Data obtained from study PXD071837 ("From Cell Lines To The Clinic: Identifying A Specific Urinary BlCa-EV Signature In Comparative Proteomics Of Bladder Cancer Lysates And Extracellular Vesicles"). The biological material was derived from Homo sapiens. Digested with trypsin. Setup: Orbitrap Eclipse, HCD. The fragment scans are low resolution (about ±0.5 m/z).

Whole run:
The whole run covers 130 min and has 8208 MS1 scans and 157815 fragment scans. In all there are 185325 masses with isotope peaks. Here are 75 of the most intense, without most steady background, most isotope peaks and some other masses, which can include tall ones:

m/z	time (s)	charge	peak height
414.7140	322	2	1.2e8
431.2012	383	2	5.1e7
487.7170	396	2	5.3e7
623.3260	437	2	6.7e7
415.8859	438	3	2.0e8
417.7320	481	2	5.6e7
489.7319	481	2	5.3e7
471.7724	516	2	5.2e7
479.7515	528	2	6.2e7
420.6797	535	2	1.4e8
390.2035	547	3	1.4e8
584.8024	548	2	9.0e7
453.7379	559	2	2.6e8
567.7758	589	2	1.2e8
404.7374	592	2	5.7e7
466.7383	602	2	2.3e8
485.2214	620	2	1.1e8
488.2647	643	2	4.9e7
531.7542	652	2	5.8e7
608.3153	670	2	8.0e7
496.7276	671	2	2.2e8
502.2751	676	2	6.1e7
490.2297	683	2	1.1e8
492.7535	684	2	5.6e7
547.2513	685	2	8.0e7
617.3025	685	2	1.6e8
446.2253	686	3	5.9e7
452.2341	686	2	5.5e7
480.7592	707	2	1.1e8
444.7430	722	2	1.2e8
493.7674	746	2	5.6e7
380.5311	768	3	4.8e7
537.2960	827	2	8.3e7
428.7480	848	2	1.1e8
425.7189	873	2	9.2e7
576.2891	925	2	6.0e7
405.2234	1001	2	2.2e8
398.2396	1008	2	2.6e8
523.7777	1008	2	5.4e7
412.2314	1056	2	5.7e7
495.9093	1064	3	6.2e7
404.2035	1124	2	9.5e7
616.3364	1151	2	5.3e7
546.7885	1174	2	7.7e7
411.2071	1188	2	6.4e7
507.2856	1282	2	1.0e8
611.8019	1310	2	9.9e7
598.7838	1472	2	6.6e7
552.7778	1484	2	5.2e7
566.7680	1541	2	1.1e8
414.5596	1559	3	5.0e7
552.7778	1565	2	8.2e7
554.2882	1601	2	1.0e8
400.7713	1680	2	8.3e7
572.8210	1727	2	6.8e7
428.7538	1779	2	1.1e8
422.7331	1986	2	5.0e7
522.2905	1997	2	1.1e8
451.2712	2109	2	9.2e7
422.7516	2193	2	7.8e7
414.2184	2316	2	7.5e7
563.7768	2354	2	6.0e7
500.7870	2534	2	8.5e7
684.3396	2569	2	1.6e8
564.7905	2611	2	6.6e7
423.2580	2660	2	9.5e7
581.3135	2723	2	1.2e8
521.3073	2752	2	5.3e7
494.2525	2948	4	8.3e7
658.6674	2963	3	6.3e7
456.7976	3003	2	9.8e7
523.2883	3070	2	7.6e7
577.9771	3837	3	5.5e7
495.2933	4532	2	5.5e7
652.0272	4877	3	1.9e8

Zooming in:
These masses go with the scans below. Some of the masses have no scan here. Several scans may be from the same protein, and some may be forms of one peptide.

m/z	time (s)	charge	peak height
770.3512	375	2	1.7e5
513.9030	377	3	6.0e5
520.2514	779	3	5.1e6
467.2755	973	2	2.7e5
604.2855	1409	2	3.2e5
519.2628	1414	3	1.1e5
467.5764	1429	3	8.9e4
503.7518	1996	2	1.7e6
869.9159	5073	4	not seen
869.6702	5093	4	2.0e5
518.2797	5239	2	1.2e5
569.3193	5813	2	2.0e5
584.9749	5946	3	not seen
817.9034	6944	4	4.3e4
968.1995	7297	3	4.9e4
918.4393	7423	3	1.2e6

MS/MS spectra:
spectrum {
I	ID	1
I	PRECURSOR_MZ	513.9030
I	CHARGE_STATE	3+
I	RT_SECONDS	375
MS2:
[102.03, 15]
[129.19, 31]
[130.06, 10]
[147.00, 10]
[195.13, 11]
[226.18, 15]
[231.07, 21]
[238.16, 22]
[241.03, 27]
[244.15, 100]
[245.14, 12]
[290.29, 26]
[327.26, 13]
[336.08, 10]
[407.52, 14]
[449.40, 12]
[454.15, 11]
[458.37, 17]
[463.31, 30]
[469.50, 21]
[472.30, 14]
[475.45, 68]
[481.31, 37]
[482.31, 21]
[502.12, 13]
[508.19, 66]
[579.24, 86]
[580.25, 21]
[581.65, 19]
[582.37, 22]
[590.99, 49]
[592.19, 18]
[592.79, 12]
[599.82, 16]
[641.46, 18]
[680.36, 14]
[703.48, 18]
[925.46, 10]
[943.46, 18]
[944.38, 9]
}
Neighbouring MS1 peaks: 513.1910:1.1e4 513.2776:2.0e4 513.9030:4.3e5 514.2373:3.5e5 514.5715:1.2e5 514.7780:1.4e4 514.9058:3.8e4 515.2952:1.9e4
Explained peaks: 147.00 y1, 244.15 y2, 579.24 y5, 290.29 y5 2+, 680.36 y6, 469.50 y8 2+, 641.46 y11 2+, 129.19 y1-H2O, 226.18 y2-H2O, 327.26 y3-H3PO4, 582.37 y6-H3PO4, 943.46 b8-H2O, 472.30 b8-H2O 2+, 599.82 b11-H3PO4 2+, 102.03 a1, 231.07 a2, 508.19 precursor-H2O 3+, 580.25 y5 isotope, 944.38 b8-H2O isotope
Peptide call: EESKKEETPGT(ph)PK (98%)
From: Translocation protein SEC62 (SEC62, Q99442)

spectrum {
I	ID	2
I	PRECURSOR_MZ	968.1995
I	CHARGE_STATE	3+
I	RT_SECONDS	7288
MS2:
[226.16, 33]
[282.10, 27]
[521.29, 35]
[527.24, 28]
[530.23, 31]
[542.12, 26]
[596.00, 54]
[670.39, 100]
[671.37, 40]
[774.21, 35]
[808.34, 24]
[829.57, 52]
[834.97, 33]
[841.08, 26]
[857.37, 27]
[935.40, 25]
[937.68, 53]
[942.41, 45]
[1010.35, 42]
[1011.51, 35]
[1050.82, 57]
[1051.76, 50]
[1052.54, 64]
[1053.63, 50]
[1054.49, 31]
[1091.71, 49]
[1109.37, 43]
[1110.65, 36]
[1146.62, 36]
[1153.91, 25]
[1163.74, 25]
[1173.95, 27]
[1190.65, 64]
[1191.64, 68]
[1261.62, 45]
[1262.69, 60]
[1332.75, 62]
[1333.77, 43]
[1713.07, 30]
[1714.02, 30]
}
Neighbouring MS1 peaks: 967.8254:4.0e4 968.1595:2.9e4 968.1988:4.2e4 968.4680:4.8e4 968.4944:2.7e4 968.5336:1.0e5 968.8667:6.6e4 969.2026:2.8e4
Explained peaks: 530.23 y5, 829.57 y8, 942.41 y9, 1146.62 y11, 1261.62 y12, 1332.75 y13, 808.34 y16 2+, 1713.07 y17, 857.37 y17 2+, 935.40 y19 2+, 670.39 b6, 937.68 b9, 1091.71 b11, 1190.65 b12, 596.00 b12 2+, 671.37 b6 isotope, 1333.77 y13 isotope, 1714.02 y17 isotope
Peptide call: ERGEVVPLGPGVPALVAN(deam)GFLALDVAANR (90%)
From: Uncharacterized protein KIAA2013 (KIAA2013, Q8IYS2)

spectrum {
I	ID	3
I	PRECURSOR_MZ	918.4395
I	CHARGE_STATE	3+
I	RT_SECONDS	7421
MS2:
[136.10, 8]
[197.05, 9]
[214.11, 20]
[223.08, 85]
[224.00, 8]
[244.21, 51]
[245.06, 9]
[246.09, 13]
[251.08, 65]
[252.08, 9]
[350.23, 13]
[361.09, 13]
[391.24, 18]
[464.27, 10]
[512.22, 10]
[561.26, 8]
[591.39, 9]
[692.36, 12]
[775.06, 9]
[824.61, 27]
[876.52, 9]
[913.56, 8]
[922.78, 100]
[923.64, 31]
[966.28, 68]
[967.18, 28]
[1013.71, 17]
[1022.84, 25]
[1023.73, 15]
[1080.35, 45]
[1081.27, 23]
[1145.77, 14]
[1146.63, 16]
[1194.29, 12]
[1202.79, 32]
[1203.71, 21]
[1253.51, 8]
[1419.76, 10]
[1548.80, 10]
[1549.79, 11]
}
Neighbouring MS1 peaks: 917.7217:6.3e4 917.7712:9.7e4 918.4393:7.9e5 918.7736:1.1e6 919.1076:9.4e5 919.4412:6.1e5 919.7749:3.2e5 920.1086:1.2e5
Explained peaks: 244.21 y2, 391.24 y3, 591.39 y5, 692.36 y6, 876.52 y8, 1419.76 y12, 1548.80 y13, 775.06 y13 2+, 824.61 y14 2+, 922.78 y16 2+, 966.28 y17 2+, 1080.35 y19 2+, 1145.77 y20 2+, 1202.79 y21 2+, 251.08 b2, 350.23 b3, 464.27 b4, 913.56 y16-H2O 2+, 223.08 a2, 1013.71 y9 or y18-H2O 2+, 136.10 imm Y, 1549.79 y13 isotope
Peptide call: SYVNMDLSPVVEC(cam)MDHALTSLFPK (99%)
From: Dehydrogenase/reductase SDR family member 9 (DHRS9, Q9BPW9)

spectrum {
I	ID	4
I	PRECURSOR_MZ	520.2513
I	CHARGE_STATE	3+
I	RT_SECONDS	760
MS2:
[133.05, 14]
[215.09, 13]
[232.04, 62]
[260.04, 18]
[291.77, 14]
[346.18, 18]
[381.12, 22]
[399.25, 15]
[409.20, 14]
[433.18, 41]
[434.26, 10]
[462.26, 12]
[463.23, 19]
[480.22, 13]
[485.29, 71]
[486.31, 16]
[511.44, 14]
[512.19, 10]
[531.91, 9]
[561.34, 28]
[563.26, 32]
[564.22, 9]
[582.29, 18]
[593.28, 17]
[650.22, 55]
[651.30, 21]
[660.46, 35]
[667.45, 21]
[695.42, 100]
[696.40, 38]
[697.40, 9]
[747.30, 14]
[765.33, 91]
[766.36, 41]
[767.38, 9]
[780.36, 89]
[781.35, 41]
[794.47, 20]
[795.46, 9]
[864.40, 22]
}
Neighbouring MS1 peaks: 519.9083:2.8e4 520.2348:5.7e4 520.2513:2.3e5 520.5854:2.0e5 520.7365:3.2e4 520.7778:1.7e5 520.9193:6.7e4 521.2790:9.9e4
Explained peaks: 232.04 y2, 346.18 y4, 433.18 y5, 593.28 y6, 650.22 y7, 765.33 y8, 864.40 y9, 485.29 b4, 582.29 b5, 291.77 b5 2+, 695.42 b6, 794.47 b7, 215.09 y2-NH3, 747.30 y8-H2O, 480.22 y10-H2O 2+, 434.26 y5 isotope, 486.31 b4 isotope, 651.30 y7 isotope, 696.40 b6 isotope, 766.36 y8 isotope, 795.46 b7 isotope
Peptide call: RAQEPLVDGC(cam)SGGGR (99%)
From: Endoplasmic reticulum metallopeptidase 1 (ERMP1, Q7Z2K6)

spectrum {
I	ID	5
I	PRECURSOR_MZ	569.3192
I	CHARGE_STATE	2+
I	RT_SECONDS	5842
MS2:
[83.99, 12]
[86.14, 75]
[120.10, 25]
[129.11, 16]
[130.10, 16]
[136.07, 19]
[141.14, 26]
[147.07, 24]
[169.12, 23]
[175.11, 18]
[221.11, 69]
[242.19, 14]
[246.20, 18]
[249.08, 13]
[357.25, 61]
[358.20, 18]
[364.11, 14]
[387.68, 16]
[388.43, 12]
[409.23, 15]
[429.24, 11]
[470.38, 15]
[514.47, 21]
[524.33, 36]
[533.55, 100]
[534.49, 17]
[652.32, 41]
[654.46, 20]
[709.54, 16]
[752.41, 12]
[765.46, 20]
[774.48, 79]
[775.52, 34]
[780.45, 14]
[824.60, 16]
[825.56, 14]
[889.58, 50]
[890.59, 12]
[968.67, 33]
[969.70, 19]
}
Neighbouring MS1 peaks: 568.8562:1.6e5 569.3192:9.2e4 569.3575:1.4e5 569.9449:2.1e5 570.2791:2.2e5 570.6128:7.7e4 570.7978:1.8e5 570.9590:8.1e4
Explained peaks: 175.11 y1, 514.47 y4, 774.48 y6, 387.68 y6 2+, 889.58 y7, 249.08 b2, 364.11 b3, 221.11 a2, 86.14 imm L/I, 120.10 imm F, 136.07 imm Y, 775.52 y6 isotope, 890.59 y7 isotope
Peptide call: TFDPYIIIR (95%)
From: KRR1 small subunit processome component homolog (KRR1, Q13601)

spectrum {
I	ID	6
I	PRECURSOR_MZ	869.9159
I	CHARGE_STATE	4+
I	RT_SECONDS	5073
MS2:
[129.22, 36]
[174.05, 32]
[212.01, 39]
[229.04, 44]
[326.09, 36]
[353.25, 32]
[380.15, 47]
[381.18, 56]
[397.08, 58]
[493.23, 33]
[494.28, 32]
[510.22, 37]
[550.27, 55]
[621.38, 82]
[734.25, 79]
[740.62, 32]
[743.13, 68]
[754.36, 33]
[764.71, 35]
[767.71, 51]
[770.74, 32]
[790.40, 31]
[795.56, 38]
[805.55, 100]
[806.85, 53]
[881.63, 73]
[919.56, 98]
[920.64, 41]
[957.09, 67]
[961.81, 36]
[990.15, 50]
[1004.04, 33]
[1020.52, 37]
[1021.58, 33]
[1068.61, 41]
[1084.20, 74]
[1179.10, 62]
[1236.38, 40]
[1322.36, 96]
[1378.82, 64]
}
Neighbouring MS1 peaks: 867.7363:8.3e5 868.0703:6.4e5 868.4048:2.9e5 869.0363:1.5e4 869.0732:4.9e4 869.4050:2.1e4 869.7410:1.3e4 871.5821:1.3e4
Explained peaks: 550.27 y4, 621.38 y5, 734.25 y6, 805.55 y7, 1020.52 y9, 961.81 y17 2+, 767.71 y20 3+, 1179.10 y21 2+, 1236.38 y22 2+, 881.63 y24 3+, 957.09 y26 3+, 990.15 y27 3+, 229.04 b2, 326.09 b3, 397.08 b4, 510.22 b5
Peptide call: NNPAIVIIGNNGQIHYDHQN(deam)DGASQALASC(cam)QR (60%); or NNPAIVIIGNN(deam)GQIHYDHQNDGASQALASC(cam)QR (15%); or NNPAIVIIGNNGQIHYDHQNDGASQ(deam)ALASC(cam)QR (10%); or NNPAIVIIGNNGQIHYDHQ(deam)NDGASQALASC(cam)QR (5%)
From: Protein ERGIC-53 (LMAN1, P49257)

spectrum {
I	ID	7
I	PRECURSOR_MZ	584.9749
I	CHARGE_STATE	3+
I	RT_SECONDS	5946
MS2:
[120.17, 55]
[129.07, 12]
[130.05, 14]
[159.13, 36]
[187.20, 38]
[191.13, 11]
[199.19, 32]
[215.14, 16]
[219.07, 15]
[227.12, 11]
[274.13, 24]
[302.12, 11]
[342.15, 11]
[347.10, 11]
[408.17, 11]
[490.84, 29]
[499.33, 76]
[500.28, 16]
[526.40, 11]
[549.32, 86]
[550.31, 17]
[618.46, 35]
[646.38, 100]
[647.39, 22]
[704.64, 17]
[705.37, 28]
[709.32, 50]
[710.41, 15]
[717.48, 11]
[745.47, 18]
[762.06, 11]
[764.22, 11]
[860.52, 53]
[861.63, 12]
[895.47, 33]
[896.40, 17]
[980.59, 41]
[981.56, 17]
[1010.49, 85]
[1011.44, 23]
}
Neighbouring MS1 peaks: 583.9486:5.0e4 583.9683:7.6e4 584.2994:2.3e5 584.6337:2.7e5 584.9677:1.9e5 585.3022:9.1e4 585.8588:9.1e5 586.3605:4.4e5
Explained peaks: 408.17 y3, 980.59 y8, 490.84 y8 2+, 764.22 y13 2+, 227.12 b2, 342.15 b3, 129.07 y1-H2O, 130.05 y1-NH3, 199.19 a2, 120.17 imm F, 159.13 imm W, 981.56 y8 isotope
Peptide call: LLDWASSPPHLQFNK (30%)
From: Progestin and adipoQ receptor family member 4 (PAQR4, Q8N4S7), if the peptide is right

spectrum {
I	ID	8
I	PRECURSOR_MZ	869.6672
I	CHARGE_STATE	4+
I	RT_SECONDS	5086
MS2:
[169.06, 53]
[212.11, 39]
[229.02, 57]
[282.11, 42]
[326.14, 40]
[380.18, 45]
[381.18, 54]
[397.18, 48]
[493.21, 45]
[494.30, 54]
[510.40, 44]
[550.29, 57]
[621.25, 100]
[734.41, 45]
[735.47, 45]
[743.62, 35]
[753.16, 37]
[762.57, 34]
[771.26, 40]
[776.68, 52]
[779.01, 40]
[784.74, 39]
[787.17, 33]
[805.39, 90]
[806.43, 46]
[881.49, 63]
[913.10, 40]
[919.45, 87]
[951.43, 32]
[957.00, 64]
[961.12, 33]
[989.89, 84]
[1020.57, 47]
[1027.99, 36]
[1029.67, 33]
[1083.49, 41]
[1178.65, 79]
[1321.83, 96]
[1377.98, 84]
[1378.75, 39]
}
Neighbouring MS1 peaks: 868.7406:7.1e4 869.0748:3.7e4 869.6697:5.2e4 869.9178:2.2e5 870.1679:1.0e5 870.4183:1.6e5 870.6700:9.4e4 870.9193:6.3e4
Explained peaks: 550.29 y4, 621.25 y5, 734.41 y6, 805.39 y7, 1020.57 y9, 961.12 y17 2+, 1029.67 y18 2+, 1178.65 y21 2+, 881.49 y24 3+, 1377.98 y25 2+, 989.89 y27 3+, 1083.49 y30 3+, 229.02 b2, 326.14 b3, 397.18 b4, 510.40 b5, 806.43 y7 isotope
Peptide call: NNPAIVIIGNNGQIHYDHQNDGASQALASC(cam)QR (99%)
From: Protein ERGIC-53 (LMAN1, P49257)

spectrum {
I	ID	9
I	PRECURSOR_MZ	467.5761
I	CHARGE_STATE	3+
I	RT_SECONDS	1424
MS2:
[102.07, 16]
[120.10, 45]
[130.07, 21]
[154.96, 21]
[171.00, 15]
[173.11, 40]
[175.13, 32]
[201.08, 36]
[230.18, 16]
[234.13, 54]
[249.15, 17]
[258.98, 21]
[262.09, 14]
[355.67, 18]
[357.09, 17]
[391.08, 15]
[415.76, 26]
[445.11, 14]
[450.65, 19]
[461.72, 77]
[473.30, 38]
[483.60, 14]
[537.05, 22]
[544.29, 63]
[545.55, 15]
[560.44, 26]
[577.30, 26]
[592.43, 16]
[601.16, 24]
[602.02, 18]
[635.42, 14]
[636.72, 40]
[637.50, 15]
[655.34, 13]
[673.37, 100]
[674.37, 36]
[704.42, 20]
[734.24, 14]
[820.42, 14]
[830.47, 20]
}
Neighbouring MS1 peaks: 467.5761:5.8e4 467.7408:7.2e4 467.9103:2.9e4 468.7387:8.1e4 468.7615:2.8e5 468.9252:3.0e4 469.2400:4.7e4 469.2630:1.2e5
Explained peaks: 175.13 y1, 173.11 y3 2+, 230.18 y4 2+, 560.44 y5, 673.37 y6, 450.65 y8 2+, 355.67 b6-H2O 2+, 461.72 precursor-H2O 3+, 674.37 y6 isotope
Peptide call: TDEREPLTNAVR (99%)
From: Contactin-associated protein-like 5 (CNTNAP5, Q8WYK1)

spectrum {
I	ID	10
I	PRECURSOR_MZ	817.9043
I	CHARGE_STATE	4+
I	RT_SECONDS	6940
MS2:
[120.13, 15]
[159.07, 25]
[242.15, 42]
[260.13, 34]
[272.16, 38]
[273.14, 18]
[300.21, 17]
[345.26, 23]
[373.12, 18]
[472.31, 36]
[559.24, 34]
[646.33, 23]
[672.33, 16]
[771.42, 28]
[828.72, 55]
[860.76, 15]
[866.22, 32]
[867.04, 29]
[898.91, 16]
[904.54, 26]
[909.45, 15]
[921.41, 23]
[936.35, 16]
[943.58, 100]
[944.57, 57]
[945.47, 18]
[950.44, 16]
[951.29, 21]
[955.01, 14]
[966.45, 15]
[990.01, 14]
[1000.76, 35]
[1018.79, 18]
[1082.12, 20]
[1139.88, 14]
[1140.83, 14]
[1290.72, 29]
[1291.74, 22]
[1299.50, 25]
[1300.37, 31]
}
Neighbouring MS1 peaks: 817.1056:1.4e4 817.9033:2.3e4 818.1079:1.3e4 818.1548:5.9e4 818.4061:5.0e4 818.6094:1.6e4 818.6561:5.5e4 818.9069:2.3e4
Explained peaks: 943.58 y8, 1290.72 y11, 646.33 y11 2+, 950.44 y17 2+, 1000.76 y18 2+, 1082.12 y19 2+, 1139.88 y20 2+, 1299.50 y23 2+, 904.54 y24 3+, 966.45 y25 3+, 260.13 b3, 373.12 b4, 559.24 b5, 672.33 b6, 990.01 b18 2+, 242.15 b3-H2O, 345.26 a4, 472.31 y8 2+ or y4-H2O, 921.41 y16 2+ or b25-H2O 3+, 120.13 imm F, 159.07 imm W, 944.57 y8 isotope, 1291.74 y11 isotope
Peptide call: DSGIWIN(deam)GFDYTGISHITPHIPEINDSIR (80%)
From: Endoplasmic reticulum metallopeptidase 1 (ERMP1, Q7Z2K6), if the peptide is right

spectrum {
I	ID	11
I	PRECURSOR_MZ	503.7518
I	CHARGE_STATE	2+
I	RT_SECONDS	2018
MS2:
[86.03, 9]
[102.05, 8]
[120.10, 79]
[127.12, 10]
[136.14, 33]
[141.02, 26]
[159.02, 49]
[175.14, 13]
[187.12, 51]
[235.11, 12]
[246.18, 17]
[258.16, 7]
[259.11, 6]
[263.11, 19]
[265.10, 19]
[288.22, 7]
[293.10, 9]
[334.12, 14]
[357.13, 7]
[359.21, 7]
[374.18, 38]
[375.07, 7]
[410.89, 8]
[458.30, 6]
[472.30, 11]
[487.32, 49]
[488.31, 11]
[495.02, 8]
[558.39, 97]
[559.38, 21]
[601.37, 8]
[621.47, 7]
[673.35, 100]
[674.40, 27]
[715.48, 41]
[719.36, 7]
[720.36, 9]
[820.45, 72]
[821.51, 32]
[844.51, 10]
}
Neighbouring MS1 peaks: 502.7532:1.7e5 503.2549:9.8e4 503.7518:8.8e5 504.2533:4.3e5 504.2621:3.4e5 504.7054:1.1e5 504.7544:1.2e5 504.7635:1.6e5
Explained peaks: 175.14 y1, 246.18 y2, 374.18 y3, 487.32 y4, 558.39 y5, 673.35 y6, 820.45 y7, 410.89 y7 2+, 187.12 b2, 334.12 b3, 357.13 y3-NH3, 159.02 a2, 495.02 precursor-H2O 2+, 86.03 imm L/I, 120.10 imm F, 375.07 y3 isotope, 488.31 y4 isotope, 559.38 y5 isotope, 674.40 y6 isotope, 821.51 y7 isotope
Peptide call: GEFDALQAR (99%)
From: Endoplasmic reticulum metallopeptidase 1 (ERMP1, Q7Z2K6)

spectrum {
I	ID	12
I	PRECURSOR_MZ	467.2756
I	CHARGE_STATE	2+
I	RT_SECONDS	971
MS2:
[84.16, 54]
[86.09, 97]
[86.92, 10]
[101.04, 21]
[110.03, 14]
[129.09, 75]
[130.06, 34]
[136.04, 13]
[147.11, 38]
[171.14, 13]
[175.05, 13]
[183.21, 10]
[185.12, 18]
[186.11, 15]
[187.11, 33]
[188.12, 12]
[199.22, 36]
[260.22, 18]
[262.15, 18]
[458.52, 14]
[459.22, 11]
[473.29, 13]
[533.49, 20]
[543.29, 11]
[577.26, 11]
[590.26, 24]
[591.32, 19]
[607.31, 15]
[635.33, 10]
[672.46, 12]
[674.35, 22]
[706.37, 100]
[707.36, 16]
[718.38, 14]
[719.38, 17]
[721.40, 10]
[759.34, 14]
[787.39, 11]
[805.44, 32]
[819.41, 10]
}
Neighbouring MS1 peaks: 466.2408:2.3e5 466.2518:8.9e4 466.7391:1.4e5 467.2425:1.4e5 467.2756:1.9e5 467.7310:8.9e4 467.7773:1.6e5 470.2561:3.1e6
Explained peaks: 147.11 y1, 607.31 y5, 706.37 y6, 805.44 y7, 787.39 b7, 129.09 y1-H2O, 260.22 y2-H2O, 590.26 y5-NH3, 101.04 a1, 458.52 precursor-H2O 2+, 86.09 imm L/I, 707.36 y6 isotope
Peptide call: KVVLDTMK (85%)
From: KRR1 small subunit processome component homolog (KRR1, Q13601)

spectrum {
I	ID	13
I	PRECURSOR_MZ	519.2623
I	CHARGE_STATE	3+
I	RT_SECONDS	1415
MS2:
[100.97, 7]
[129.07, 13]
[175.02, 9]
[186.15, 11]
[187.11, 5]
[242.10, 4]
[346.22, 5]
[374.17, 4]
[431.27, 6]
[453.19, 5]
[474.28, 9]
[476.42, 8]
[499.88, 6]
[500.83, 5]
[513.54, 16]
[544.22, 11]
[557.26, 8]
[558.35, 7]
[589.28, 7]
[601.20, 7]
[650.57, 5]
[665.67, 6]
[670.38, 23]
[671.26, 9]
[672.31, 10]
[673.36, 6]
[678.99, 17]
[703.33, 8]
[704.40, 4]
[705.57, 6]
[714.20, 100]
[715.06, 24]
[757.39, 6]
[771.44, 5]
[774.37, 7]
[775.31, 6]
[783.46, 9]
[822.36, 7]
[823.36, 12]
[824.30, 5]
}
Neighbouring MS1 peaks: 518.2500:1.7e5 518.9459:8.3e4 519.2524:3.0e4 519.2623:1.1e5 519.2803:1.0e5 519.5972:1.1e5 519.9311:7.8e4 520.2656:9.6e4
Explained peaks: 175.02 y1, 374.17 y3, 650.57 y11 2+, 678.99 y12 2+, 714.20 y13 2+, 129.07 b2, 499.88 b10 2+, 589.28 b7-H2O, 513.54 precursor-H2O 3+
Peptide call: GAAGHRGEFDALQAR (99%)
From: Endoplasmic reticulum metallopeptidase 1 (ERMP1, Q7Z2K6)

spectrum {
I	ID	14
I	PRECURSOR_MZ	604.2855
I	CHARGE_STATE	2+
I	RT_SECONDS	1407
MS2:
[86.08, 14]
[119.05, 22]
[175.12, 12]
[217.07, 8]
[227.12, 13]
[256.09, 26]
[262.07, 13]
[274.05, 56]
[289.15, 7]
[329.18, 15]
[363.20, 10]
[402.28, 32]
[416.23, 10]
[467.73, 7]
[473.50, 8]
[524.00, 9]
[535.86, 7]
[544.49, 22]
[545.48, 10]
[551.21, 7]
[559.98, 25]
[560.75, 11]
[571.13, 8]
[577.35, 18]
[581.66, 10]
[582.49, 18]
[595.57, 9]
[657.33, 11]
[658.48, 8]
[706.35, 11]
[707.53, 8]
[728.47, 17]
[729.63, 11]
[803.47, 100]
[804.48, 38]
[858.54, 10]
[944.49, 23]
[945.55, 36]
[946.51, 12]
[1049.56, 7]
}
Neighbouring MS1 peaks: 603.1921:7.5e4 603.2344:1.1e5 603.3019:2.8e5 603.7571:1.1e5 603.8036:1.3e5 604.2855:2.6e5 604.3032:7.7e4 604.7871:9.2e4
Explained peaks: 175.12 y1, 262.07 y2, 363.20 y3, 577.35 y5, 289.15 y5 2+, 706.35 y6, 803.47 y7, 402.28 y7 2+, 467.73 y8 2+, 1049.56 y9, 274.05 b3, 559.98 y10-H2O 2+, 256.09 b3-H2O, 595.57 precursor-H2O 2+, 86.08 imm L/I, 804.48 y7 isotope
Peptide call: ASDMPETITSR (99%)
From: Signal peptide peptidase (HM13, Q8TCT9)

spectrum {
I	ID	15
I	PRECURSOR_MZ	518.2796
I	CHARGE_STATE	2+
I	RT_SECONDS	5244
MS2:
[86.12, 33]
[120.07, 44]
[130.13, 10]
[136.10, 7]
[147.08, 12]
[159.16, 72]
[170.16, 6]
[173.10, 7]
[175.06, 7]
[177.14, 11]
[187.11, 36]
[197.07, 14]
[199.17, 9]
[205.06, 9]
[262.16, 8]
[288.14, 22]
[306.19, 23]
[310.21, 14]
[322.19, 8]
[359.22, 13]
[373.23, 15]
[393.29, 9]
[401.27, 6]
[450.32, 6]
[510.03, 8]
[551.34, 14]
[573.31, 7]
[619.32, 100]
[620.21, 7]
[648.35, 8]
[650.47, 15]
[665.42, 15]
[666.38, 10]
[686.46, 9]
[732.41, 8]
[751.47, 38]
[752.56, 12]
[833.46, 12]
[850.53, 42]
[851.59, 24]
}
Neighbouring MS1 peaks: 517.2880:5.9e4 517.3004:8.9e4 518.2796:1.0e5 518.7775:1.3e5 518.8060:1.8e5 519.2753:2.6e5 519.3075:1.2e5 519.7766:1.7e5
Explained peaks: 147.08 y1, 262.16 y2, 359.22 y3, 573.31 y5, 686.46 y6, 130.13 y1-NH3, 322.19 a2, 86.12 imm L/I, 136.10 imm Y
Peptide call: WYITLPDK (99%)
From: AP-1 complex subunit sigma-3 (AP1S3, Q96PC3)

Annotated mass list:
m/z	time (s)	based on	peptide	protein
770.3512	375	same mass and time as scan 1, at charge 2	EESKKEETPGT(ph)PK	SEC62
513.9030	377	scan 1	EESKKEETPGT(ph)PK	SEC62
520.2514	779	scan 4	RAQEPLVDGC(cam)SGGGR	ERMP1
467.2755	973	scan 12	KVVLDTMK	KRR1
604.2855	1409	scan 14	ASDMPETITSR	HM13
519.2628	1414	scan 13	GAAGHRGEFDALQAR	ERMP1
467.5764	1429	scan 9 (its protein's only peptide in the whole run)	TDEREPLTNAVR	CNTNAP5 (rests on one peptide)
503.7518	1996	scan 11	GEFDALQAR	ERMP1
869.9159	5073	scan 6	NNPAIVIIGNNGQIHYDHQN(deam)DGASQALASC(cam)QR (site uncertain)	LMAN1
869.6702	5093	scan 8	NNPAIVIIGNNGQIHYDHQNDGASQALASC(cam)QR	LMAN1
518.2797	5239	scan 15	WYITLPDK	AP1S3
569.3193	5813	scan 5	TFDPYIIIR	KRR1
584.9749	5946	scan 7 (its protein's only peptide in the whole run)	LLDWASSPPHLQFNK (only a guess)	PAQR4, if the peptide is right (rests on one peptide)
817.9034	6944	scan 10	DSGIWIN(deam)GFDYTGISHITPHIPEINDSIR (uncertain)	ERMP1, if the peptide is right
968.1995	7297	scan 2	ERGEVVPLGPGVPALVAN(deam)GFLALDVAANR	KIAA2013
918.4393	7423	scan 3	SYVNMDLSPVVEC(cam)MDHALTSLFPK	DHRS9

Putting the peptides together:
- Scans 4, 11 and 13: 3 peptides of Endoplasmic reticulum metallopeptidase 1 (ERMP1, Q7Z2K6). These scans cover residues 34-48 and 99-113 of its 904 residues. Scan 10 may belong here too.
- Scans 5 and 12: 2 peptides of KRR1 small subunit processome component homolog (KRR1, Q13601). These scans cover residues 107-115 and 204-211 of its 381 residues.